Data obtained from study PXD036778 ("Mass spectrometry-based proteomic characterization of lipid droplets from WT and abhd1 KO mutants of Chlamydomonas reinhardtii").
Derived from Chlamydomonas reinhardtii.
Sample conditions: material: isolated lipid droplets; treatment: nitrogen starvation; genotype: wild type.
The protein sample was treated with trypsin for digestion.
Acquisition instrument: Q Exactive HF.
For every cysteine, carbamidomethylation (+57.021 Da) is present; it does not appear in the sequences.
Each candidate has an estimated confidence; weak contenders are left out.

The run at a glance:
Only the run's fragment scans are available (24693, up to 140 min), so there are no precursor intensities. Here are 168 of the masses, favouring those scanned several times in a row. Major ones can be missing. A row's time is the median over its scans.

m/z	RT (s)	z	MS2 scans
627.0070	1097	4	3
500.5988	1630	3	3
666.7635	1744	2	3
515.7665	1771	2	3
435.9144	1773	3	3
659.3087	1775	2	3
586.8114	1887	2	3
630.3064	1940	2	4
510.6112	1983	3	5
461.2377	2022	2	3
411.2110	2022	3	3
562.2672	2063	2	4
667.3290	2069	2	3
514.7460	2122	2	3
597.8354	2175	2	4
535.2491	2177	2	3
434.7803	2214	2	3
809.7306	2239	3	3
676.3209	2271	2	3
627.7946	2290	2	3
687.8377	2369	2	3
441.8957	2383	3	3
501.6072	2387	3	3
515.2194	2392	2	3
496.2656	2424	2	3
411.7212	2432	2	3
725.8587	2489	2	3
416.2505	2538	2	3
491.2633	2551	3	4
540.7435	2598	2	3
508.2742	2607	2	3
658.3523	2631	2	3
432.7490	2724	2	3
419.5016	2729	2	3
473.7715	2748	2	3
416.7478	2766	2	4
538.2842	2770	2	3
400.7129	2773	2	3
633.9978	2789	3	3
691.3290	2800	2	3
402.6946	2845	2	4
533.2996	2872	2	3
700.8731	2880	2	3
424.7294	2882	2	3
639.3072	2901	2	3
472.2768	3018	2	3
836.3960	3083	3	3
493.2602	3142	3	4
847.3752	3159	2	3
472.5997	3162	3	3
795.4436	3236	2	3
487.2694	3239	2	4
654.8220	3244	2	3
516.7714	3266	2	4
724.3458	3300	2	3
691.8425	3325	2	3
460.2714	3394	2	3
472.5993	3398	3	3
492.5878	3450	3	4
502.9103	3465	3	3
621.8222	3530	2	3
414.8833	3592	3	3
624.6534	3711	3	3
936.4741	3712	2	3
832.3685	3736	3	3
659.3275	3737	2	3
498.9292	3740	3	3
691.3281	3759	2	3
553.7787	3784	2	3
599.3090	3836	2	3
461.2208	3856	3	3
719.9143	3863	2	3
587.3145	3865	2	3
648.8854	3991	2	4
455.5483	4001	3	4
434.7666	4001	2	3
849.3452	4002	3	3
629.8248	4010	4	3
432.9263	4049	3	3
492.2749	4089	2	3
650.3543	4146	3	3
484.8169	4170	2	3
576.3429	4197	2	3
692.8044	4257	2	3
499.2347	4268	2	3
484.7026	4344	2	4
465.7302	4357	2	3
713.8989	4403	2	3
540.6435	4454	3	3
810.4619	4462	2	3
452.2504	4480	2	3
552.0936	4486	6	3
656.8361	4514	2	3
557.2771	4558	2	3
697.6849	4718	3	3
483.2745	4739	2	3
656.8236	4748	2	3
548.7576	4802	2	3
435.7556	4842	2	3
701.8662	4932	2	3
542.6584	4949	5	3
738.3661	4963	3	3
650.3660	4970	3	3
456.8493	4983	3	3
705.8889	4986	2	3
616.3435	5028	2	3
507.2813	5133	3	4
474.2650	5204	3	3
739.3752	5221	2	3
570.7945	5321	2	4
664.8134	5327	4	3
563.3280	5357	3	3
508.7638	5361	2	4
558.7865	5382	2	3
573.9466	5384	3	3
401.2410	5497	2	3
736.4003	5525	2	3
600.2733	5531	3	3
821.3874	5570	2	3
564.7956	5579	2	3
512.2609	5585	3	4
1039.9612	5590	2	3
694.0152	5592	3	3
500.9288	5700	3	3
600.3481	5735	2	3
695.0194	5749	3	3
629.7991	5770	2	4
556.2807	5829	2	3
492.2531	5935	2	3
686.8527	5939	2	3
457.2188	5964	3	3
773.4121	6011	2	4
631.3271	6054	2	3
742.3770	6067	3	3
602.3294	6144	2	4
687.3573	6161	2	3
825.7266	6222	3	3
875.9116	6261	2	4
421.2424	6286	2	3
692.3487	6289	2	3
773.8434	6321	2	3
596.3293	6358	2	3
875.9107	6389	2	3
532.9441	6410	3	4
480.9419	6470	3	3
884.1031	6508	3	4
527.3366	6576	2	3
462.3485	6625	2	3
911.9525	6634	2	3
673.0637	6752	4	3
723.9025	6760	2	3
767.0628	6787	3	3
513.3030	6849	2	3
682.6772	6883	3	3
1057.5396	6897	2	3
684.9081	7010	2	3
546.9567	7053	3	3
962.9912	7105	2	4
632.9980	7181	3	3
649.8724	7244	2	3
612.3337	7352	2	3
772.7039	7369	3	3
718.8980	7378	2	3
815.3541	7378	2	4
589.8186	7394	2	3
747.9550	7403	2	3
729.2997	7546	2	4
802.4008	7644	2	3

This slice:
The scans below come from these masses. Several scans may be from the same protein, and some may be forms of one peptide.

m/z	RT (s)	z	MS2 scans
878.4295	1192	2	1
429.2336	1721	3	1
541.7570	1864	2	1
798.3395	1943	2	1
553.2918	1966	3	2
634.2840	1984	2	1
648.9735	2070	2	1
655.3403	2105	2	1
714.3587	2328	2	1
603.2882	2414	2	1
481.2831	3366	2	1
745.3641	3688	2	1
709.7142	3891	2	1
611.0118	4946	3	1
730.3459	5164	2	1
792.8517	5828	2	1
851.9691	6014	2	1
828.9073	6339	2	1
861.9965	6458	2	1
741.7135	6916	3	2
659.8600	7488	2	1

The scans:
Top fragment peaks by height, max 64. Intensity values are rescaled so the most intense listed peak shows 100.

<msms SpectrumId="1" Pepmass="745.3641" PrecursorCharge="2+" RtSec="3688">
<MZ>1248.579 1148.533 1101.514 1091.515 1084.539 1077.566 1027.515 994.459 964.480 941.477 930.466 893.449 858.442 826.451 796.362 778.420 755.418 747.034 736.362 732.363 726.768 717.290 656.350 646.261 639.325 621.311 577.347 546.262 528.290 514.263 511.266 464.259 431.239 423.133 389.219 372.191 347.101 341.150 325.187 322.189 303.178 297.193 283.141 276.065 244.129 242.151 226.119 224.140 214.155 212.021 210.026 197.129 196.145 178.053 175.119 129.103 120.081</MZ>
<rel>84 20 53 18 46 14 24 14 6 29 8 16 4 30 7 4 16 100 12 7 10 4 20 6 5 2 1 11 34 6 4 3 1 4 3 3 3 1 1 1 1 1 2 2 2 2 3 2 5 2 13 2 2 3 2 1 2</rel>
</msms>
Best candidate: QLFCDAVQPGQAR
Posterior probability: 98%
Assigned peaks:
imm. F: 120.081
y(1): 175.119
a(2): 214.155
b(2)-H2O: 224.140
internal QP: 226.119
b(2): 242.151
internal CD: 276.065
internal QPG: 283.141
internal VQP: 325.187
internal CDA: 347.101
b(3)-NH3: 372.191
b(3): 389.219
internal FCD: 423.133
y(4): 431.239
y(5)-NH3: 511.266
y(5): 528.290
y(6)-NH3: 639.325
b(5)-H2O: 646.261
y(6): 656.350
precursor-H2O++: 736.362
y(7): 755.418
y(8): 826.451
y(9): 941.477
y(10): 1101.514
y(11): 1248.579

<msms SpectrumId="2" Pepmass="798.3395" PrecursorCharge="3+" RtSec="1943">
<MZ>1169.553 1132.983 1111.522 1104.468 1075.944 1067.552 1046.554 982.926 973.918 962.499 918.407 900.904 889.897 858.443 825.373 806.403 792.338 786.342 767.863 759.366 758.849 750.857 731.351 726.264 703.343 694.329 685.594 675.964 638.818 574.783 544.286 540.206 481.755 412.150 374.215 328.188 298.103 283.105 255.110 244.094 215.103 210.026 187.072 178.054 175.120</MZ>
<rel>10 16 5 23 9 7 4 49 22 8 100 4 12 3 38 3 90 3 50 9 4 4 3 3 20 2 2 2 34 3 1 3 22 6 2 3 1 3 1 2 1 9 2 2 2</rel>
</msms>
Best candidate: QGGGEEGEDEEGAADSVSASEARR
Posterior probability: 99%
Assigned peaks:
y(1): 175.120
internal GE: 187.072
internal GGE: 244.094
b(4)-NH3: 283.105
b(5)-NH3: 412.150
y(9)++: 481.755
b(6)-H2O: 540.206
y(11)++: 574.783
y(13)++: 638.818
y(14)-H2O++: 694.329
y(14)++: 703.343
b(8)-H2O: 726.264
y(15)-H2O++: 758.849
y(15)++: 767.863
precursor-H2O+++: 792.338
y(16)++: 825.373
y(8)-NH3: 858.443
y(17)++: 889.897
y(18)++: 918.407
y(9): 962.499
y(19)-H2O++: 973.918
y(19)++: 982.926
y(22)++: 1104.468
y(23)++: 1132.983

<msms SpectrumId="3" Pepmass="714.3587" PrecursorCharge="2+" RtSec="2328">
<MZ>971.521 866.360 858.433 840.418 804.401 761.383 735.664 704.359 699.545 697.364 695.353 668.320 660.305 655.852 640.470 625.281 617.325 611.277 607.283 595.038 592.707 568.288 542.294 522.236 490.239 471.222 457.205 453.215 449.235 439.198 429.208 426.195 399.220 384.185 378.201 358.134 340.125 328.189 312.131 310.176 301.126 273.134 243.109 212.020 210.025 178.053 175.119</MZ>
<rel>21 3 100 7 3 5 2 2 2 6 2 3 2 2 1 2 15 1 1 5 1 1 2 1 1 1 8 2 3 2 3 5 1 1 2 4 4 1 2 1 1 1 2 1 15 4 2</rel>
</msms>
Best candidate: GGGADVIPGSPAAGSSK
Posterior probability: 99%
Assigned peaks:
b(4): 243.109
internal DVI: 328.189
b(5)-H2O: 340.125
b(5): 358.134
y(4): 378.201
a(6): 429.208
b(6)-H2O: 439.198
y(5): 449.235
b(6): 457.205
internal PAAGSS: 471.222
y(7): 617.325
y(8): 704.359
y(9): 761.383
y(10)-H2O: 840.418
y(10): 858.433
y(11): 971.521

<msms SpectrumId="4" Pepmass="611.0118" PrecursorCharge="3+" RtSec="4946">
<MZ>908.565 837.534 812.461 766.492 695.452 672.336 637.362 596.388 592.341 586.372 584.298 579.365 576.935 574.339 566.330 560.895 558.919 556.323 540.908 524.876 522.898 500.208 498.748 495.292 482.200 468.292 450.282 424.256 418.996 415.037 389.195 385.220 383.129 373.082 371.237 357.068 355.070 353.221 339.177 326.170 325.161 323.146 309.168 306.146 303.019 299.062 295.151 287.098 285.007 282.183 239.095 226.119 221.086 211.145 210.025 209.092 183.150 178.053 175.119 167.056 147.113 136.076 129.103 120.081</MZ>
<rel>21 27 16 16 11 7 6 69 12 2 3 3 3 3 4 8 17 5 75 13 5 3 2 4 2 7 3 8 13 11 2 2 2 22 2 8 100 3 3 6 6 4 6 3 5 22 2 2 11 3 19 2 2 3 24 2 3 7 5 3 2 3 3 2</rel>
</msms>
Best candidate: GGGGGDVPLAAAAAAVPPVRK
Posterior probability: 90%
Assigned peaks:
y(1)-H2O: 129.103
y(1): 147.113
internal PLA: 282.183
internal GGGD: 287.098
internal PLAA: 353.221
b(6)-H2O: 383.129
internal PLAAA: 424.256
internal PPVR: 450.282
b(7)-H2O: 482.200
internal PLAAAA: 495.292
b(7): 500.208
y(5)-NH3: 579.365
y(5): 596.388
y(6): 695.452
y(7): 766.492
y(8): 837.534
y(9): 908.565

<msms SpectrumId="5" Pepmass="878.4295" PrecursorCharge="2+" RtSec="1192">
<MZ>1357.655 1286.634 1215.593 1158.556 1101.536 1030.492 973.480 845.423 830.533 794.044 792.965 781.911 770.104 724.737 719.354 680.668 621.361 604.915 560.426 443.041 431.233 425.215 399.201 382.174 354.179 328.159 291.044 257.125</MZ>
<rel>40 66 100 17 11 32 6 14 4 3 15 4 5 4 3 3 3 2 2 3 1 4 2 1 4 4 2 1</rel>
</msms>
Best candidate: AAGQAAAGGAGGAGGAAGTAGGAR
Posterior probability: 90%
Assigned peaks:
internal AGQ: 257.125
b(4): 328.159
b(5)-NH3: 382.174
b(5): 399.201
y(5): 431.233
y(11): 845.423
y(13): 973.480
y(14): 1030.492
y(15): 1101.536
y(16): 1158.556
y(17): 1215.593
y(18): 1286.634
y(19): 1357.655

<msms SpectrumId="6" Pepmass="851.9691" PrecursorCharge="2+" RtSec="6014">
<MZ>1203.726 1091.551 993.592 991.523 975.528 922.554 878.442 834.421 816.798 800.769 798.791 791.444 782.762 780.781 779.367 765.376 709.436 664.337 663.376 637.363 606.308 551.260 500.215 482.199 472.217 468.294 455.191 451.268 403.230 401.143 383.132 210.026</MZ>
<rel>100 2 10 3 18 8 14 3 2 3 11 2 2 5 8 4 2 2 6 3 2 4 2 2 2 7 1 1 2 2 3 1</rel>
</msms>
Relative to scan 4, the neutral mass is about 128.09 Da lighter. Shared peaks include that scan's b(7). Moved by the same mass: that scan's y(5) to 468.294 (y(4) here), y(8) to 709.436 (y(7) here).
Best candidate: GGGGGDVPLAAAAAAVPPVR
Posterior probability: 90%
Assigned peaks:
b(6)-H2O: 383.132
b(6): 401.143
y(4)-NH3: 451.268
y(4): 468.294
a(7): 472.217
b(7)-H2O: 482.199
b(7): 500.215
y(7): 709.436
b(11)-H2O: 834.421
y(10): 922.554
y(11): 993.592
y(13): 1203.726

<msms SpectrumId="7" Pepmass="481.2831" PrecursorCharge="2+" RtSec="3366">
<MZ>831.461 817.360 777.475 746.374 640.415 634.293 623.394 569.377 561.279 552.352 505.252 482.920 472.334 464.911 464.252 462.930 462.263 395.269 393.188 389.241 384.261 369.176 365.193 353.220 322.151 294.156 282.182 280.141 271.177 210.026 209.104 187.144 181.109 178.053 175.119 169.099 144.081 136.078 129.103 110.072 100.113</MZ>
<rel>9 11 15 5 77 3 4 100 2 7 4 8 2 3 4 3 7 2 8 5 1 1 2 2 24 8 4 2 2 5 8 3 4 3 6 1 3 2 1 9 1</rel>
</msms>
Best candidate: [+42.0106]-AAHAPALLR
Posterior probability: 99%
Assigned peaks:
imm. H: 110.072
internal AP: 169.099
y(1): 175.119
internal AH-CO: 181.109
internal AH: 209.104
y(2)-NH3: 271.177
internal AHA: 280.141
internal PAL: 282.182
a(3): 294.156
b(3): 322.151
internal APAL: 353.220
a(4): 365.193
y(3)-NH3: 384.261
y(7)++: 389.241
b(4): 393.188
internal PALL: 395.269
y(5)-NH3: 552.352
b(6): 561.279
y(5): 569.377
y(6)-NH3: 623.394
y(6): 640.415
y(7): 777.475

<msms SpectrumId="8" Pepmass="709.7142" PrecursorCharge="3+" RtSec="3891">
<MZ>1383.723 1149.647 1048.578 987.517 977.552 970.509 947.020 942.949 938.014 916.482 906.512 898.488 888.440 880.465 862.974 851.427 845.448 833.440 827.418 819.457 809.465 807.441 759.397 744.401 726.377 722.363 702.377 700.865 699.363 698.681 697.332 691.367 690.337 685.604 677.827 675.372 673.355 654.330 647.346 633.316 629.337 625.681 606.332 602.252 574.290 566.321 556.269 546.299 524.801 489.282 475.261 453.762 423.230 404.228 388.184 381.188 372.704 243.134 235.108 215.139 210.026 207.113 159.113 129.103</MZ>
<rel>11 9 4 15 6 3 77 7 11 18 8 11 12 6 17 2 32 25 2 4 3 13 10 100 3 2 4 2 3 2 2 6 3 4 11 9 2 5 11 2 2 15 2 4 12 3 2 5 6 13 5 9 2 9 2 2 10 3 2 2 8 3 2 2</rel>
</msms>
Best candidate: FSPASGRPGLAVAATPTAAAASR
Posterior probability: 99%
Assigned peaks:
a(2): 207.113
b(2): 235.108
y(8)++: 372.704
y(4): 404.228
y(9)++: 423.230
y(5): 475.261
y(6): 546.299
b(13)++: 606.332
y(7)-H2O: 629.337
y(7): 647.346
y(8): 744.401
y(18)++: 819.457
y(9): 845.448
y(19)++: 862.974
y(20)++: 898.488
y(10): 916.482
y(21)-H2O++: 938.014
y(21)++: 947.020
b(10): 970.509
y(11): 987.517
b(15): 1383.723

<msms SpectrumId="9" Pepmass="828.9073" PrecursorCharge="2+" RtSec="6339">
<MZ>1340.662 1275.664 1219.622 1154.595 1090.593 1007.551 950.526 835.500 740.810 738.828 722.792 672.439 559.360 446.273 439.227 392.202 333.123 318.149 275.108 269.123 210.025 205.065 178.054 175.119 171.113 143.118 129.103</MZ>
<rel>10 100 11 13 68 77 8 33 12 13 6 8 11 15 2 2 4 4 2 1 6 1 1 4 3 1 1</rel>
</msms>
Best candidate: AVM[+15.9949]GQM[+15.9949]GDYLLSALR
Posterior probability: 99%
Assigned peaks:
a(2): 143.118
b(2): 171.113
y(1): 175.119
internal M[+15.9949]G: 205.065
b(3): 318.149
internal M[+15.9949]GQ: 333.123
y(4): 446.273
y(5): 559.360
y(6): 672.439
y(7): 835.500
y(8): 950.526
y(9): 1007.551
y(10)-CH4SO: 1090.593
y(10): 1154.595
y(12)-CH4SO: 1275.664

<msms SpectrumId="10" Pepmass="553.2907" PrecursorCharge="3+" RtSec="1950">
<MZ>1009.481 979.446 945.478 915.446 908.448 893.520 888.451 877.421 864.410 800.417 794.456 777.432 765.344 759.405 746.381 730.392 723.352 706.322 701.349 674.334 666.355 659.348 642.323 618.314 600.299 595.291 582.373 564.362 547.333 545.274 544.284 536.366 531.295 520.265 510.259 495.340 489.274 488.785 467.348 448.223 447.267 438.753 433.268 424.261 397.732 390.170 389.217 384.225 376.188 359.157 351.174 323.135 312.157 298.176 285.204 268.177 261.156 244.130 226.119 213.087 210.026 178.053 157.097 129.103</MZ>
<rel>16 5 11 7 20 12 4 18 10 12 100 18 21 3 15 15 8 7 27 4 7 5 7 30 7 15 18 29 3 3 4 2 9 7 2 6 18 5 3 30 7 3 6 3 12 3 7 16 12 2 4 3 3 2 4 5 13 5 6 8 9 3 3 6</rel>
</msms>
Best candidate: KRPLSPDVM[+15.9949]EIDNK
Posterior probability: 99%
Assigned peaks:
y(1)-H2O: 129.103
internal PD: 213.087
y(2)-NH3: 244.130
y(2): 261.156
b(2)-NH3: 268.177
b(2): 285.204
internal PLS: 298.176
internal PDV: 312.157
y(3)-NH3: 359.157
y(3): 376.188
b(7)-NH3++: 389.217
internal M[+15.9949]EI: 390.170
b(7)++: 397.732
b(8)-NH3++: 438.753
b(8)++: 447.267
a(4): 467.348
y(4): 489.274
b(4): 495.340
internal PLSPD: 510.259
b(5)-H2O: 564.362
b(5): 582.373
y(5)-H2O: 600.299
y(5): 618.314
y(6)-CH4SO: 701.349
y(6): 765.344
b(7)-NH3: 777.432
b(7): 794.456
y(7)-CH4SO: 800.417
y(7): 864.410
b(8): 893.520
y(8)-CH4SO: 915.446
y(8): 979.446

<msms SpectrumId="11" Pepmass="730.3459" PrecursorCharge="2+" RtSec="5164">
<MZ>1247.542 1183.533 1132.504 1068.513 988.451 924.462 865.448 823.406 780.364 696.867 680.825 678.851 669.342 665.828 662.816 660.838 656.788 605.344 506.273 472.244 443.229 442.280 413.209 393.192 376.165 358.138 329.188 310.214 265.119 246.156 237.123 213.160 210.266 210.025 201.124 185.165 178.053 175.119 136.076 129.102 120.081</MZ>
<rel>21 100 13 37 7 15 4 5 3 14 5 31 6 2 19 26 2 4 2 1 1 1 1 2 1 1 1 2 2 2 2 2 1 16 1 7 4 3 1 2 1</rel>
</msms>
Best candidate: VLDGSTW[+31.9898]YLM[+15.9949]AR
Posterior probability: 85%
Assigned peaks:
imm. Y: 136.076
y(1): 175.119
a(2): 185.165
b(2): 213.160
y(2): 246.156
y(3)-NH3: 376.165
y(3): 393.192
y(4)-CH4SO: 442.280
b(5): 472.244
y(4): 506.273
y(5)-CH4SO: 605.344
y(5): 669.342
y(11)++: 680.825
y(6)-CH4SO: 823.406
y(7)-CH4SO: 924.462
y(7): 988.451
y(9)-CH4SO: 1068.513
y(9): 1132.504
y(10)-CH4SO: 1183.533
y(10): 1247.542

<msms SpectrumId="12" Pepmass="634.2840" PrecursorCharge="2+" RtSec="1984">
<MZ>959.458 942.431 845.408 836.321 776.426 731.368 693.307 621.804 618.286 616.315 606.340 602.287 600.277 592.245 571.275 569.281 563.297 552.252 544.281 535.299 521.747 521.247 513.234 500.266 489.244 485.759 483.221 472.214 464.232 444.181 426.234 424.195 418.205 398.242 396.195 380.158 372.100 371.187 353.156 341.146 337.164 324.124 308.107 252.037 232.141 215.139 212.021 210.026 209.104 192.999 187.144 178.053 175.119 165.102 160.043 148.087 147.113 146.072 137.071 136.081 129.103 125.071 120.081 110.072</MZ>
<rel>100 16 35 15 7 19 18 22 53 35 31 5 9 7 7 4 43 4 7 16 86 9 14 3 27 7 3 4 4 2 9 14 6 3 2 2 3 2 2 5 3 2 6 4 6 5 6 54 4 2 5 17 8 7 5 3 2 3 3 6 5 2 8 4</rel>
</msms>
Best candidate: FCNNIEAGEGR as its M+1 isotope
Posterior probability: 99%
Assigned peaks:
imm. F: 120.081
y(1): 175.119
y(2): 232.141
b(2): 308.107
y(4): 418.205
y(5)-NH3: 472.214
y(5): 489.244
y(6)-H2O: 600.277
y(6): 618.286
y(7): 731.368
y(8): 845.408
y(9)-NH3: 942.431
y(9): 959.458

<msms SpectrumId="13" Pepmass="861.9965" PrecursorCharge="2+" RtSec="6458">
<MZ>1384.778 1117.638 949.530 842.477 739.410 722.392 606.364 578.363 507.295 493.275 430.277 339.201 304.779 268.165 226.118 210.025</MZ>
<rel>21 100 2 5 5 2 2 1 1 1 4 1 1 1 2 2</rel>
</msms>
Best candidate: LPQPAVPAPIPPDLAAR
Posterior probability: 90%
Assigned peaks:
internal PQ: 226.118
internal PAV: 268.165
b(3): 339.201
y(4): 430.277
internal PQPAV: 493.275
b(5): 507.295
a(6): 578.363
b(6): 606.364
y(7)-NH3: 722.392
y(7): 739.410
y(9): 949.530
y(11): 1117.638
y(14): 1384.778

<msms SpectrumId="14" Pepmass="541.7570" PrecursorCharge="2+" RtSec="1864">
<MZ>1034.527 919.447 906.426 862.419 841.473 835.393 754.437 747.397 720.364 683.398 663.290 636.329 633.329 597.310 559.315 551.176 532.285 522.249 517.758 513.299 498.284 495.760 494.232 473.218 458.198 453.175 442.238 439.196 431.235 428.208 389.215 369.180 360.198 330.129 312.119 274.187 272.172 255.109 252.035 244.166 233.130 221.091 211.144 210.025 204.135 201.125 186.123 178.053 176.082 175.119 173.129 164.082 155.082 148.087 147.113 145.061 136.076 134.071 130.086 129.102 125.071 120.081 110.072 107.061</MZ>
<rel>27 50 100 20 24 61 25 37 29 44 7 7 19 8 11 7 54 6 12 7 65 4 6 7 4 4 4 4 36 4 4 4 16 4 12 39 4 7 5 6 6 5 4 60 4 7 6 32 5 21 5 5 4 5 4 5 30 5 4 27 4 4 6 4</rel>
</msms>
Best candidate: YGDSTAVDVR
Posterior probability: 99%
Assigned peaks:
imm. Y: 136.076
y(1): 175.119
b(2): 221.091
y(2): 274.187
y(3): 389.215
y(5): 559.315
y(7): 747.397
y(8): 862.419
y(9): 919.447
Likely also present: SGQSLLKADSTTAANR, charge 3, m/z 540.62; its peaks: b(2) 145.061, y(3) 360.198, y(4) 431.235, y(5) 532.285, y(6) 633.329, y(7) 720.364, y(8) 835.393, y(9) 906.426, y(10) 1034.527

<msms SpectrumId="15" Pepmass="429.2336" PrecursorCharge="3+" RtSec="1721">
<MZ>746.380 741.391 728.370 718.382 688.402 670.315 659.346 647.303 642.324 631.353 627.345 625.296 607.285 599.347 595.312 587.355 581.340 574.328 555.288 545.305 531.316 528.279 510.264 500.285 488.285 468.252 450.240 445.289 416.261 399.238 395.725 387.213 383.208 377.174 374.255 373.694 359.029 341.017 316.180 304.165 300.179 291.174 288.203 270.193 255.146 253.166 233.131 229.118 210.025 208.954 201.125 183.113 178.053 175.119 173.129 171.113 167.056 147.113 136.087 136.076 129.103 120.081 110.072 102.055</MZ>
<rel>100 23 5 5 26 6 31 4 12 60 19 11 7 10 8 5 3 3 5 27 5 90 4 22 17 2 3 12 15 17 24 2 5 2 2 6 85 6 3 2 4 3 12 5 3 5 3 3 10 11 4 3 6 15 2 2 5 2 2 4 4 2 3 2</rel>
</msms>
Best candidate: LREEVNEQIR
Posterior probability: 99%
Assigned peaks:
imm. E: 102.055
y(1): 175.119
b(2)-NH3: 253.166
b(2): 270.193
y(2): 288.203
b(3): 399.238
y(3): 416.261
a(4): 500.285
b(4)-H2O: 510.264
b(4): 528.279
y(4): 545.305
b(5): 627.345
y(5)-NH3: 642.324
y(5): 659.346
b(6): 741.391

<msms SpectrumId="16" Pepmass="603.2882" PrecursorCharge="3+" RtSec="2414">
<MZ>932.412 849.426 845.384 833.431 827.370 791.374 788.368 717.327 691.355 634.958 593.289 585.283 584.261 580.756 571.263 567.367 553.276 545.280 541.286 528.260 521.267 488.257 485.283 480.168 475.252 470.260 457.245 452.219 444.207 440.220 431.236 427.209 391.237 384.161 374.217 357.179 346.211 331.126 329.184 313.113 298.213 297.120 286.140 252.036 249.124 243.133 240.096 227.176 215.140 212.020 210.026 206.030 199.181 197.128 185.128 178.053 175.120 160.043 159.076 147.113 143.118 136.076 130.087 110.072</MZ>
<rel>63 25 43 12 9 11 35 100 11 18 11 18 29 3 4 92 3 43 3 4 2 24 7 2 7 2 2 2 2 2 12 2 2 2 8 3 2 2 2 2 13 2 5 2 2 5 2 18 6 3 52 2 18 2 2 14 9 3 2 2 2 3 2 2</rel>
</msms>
Best candidate: unknown

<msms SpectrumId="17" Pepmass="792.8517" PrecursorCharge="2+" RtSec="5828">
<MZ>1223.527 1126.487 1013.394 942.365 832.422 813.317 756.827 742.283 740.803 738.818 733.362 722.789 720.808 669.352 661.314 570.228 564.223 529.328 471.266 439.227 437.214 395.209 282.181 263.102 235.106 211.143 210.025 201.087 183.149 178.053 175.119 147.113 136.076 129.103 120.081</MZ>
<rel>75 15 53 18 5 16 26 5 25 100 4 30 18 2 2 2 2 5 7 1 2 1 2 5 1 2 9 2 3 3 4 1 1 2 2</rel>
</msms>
Best candidate: FDVPLAEACYEDR
Posterior probability: 99%
Assigned peaks:
imm. F: 120.081
imm. Y: 136.076
y(1): 175.119
internal PL-CO: 183.149
internal AE: 201.087
internal PL: 211.143
a(2): 235.106
b(2): 263.102
internal PLA: 282.181
y(5): 742.283
y(6): 813.317
y(7): 942.365
y(8): 1013.394
y(9): 1126.487
y(10): 1223.527

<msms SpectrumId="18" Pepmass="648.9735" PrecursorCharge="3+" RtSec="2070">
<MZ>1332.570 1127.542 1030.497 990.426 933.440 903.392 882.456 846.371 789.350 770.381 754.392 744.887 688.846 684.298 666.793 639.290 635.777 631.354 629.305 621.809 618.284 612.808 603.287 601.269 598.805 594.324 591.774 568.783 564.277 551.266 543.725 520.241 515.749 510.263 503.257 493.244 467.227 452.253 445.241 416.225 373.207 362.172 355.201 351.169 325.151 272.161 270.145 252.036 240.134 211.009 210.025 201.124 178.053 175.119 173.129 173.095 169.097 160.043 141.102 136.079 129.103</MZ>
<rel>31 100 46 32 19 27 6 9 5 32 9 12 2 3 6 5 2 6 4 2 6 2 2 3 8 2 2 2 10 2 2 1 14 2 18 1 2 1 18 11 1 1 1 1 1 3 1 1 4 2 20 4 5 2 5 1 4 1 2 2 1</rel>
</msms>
Best candidate: SIATPAAPSSASGGGNDSPSGR as its M+1 isotope
Posterior probability: 99%
Assigned peaks:
a(2): 173.129
y(1): 175.119
b(2): 201.124
internal PAA: 240.134
internal ATP: 270.145
b(3): 272.161
b(4)-H2O: 355.201
b(4): 373.207
y(4): 416.225
b(5)-H2O: 452.253
y(5): 503.257
b(7)-H2O: 594.324
y(6): 618.284
y(15)++: 666.793
y(8): 789.350
y(9): 846.371
y(10): 903.392
y(11): 990.426
y(15): 1332.570

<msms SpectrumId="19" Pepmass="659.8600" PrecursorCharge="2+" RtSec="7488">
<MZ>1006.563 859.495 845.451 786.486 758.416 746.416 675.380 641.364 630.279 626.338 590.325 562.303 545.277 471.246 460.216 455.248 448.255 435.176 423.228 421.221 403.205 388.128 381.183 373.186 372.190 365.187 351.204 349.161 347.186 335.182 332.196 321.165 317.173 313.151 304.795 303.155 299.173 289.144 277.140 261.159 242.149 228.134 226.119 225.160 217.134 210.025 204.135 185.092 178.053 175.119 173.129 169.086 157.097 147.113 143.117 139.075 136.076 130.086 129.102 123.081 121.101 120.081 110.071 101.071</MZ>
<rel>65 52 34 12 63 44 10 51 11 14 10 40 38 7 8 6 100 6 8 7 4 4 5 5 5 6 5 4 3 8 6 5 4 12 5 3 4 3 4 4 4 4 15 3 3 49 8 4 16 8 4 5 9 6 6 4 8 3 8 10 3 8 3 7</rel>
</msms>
Best candidate: SPQFLAINPFGK
Posterior probability: 99%
Assigned peaks:
imm. Q: 101.071
imm. F: 120.081
y(1)-H2O: 129.102
y(1)-NH3: 130.086
y(1): 147.113
a(2): 157.097
b(2): 185.092
y(2): 204.135
internal PQ: 226.119
internal IN: 228.134
internal FL: 261.159
internal AIN: 299.173
b(3): 313.151
internal FLA: 332.196
y(3): 351.204
internal PQF: 373.186
y(4): 448.255
b(4): 460.216
y(5)-NH3: 545.277
y(5): 562.303
b(6)-H2O: 626.338
y(6): 675.380
y(7): 746.416
y(8): 859.495
y(9): 1006.563

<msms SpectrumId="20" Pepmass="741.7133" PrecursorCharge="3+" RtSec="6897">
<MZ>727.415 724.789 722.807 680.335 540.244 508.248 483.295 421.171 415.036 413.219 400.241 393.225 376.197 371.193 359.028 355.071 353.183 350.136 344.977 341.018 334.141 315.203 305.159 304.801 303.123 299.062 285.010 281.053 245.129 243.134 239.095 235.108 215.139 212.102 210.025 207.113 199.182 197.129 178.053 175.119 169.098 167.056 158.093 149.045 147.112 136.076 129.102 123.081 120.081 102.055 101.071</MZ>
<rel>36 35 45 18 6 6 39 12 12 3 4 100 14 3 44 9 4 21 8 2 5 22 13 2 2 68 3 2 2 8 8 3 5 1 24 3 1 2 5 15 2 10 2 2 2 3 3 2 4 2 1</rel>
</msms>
Best candidate: none found

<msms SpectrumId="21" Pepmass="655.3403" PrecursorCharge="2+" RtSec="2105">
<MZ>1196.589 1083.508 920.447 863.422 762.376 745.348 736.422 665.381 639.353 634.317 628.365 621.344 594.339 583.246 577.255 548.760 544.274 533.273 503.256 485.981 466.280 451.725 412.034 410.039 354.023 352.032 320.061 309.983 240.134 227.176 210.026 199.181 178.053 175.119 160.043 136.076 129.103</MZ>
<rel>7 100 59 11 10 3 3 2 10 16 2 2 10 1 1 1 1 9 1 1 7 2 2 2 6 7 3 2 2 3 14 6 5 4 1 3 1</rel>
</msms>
Best candidate: ILYGTQTGTAER
Posterior probability: 99%
Assigned peaks:
imm. Y: 136.076
y(1): 175.119
a(2): 199.181
b(2): 227.176
y(9)-H2O++: 451.725
y(5): 533.273
y(6): 634.317
y(7)-NH3: 745.348
y(7): 762.376
y(8): 863.422
y(9): 920.447
y(10): 1083.508
y(11): 1196.589

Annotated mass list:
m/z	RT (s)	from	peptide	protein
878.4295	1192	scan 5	AAGQAAAGGAGGAGGAAGTAGGAR	Uncharacterized protein (A0A2K3DMM6)
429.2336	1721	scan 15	LREEVNEQIR	formate C-acetyltransferase (A0A2K3E7P1)
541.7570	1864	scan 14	YGDSTAVDVR	NADPH--hemoprotein reductase (A0A2K3E7B7)
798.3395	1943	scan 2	QGGGEEGEDEEGAADSVSASEARR	Uncharacterized protein (A0A2K3DMM6)
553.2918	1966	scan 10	KRPLSPDVM[+15.9949]EIDNK	Uncharacterized protein (A8HPU2)
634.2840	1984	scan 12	FCNNIEAGEGR as its M+1 isotope	Golgi apparatus protein 1 (A0A2K3D2H8)
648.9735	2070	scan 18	SIATPAAPSSASGGGNDSPSGR as its M+1 isotope	PNPLA domain-containing protein (A0A2K3DTR7)
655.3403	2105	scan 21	ILYGTQTGTAER	NADPH--hemoprotein reductase (A0A2K3E7B7)
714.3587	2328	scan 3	GGGADVIPGSPAAGSSK	Uncharacterized protein (A0A2K3DMM6)
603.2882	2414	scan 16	unassigned	-
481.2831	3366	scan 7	[+42.0106]-AAHAPALLR	PNPLA domain-containing protein (A0A2K3DTR7)
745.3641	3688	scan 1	QLFCDAVQPGQAR	Golgi apparatus protein 1 (A0A2K3D2H8)
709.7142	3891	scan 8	FSPASGRPGLAVAATPTAAAASR	PNPLA domain-containing protein (A0A2K3DTR7)
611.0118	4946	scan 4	GGGGGDVPLAAAAAAVPPVRK	PNPLA domain-containing protein (A0A2K3DTR7)
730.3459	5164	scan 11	VLDGSTW[+31.9898]YLM[+15.9949]AR	PNPLA domain-containing protein (A0A2K3DTR7)
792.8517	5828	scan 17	FDVPLAEACYEDR	Golgi apparatus protein 1 (A0A2K3D2H8)
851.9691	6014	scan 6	GGGGGDVPLAAAAAAVPPVR	PNPLA domain-containing protein (A0A2K3DTR7)
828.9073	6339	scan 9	AVM[+15.9949]GQM[+15.9949]GDYLLSALR	Bacterial surface antigen (D15) domain-containing protein (A0A2K3DRJ6)
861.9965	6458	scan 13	LPQPAVPAPIPPDLAAR	PNPLA domain-containing protein (A0A2K3DTR7)
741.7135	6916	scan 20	unassigned	-
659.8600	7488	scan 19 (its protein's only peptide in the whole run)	SPQFLAINPFGK	Uncharacterized protein (A8HUC9) (rests on one peptide)

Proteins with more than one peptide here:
- Scans 1, 12 and 17: 3 peptides of Golgi apparatus protein 1 (CHLRE_12g512000v5, A0A2K3D2H8). These scans cover residues 562-574, 760-770 and 816-828 of its 1094 residues.
- Scans 2, 3 and 5: 3 peptides of Uncharacterized protein (CHLRE_06g259600v5, A0A2K3DMM6). These scans cover residues 422-445, 878-901 and 955-971 of its 1040 residues.
- Scans 4, 6, 7, 8, 11, 13 and 18: 7 peptides of PNPLA domain-containing protein (CHLRE_04g214700v5, A0A2K3DTR7). These scans cover residues 2-10, 40-62, 147-163, 389-410, 612-623 and 737-757 of its 979 residues.
- Scans 14 and 21: 2 peptides of NADPH--hemoprotein reductase (CHLRE_01g039350v5, A0A2K3E7B7). These scans cover residues 57-68 and 81-90 of its 655 residues.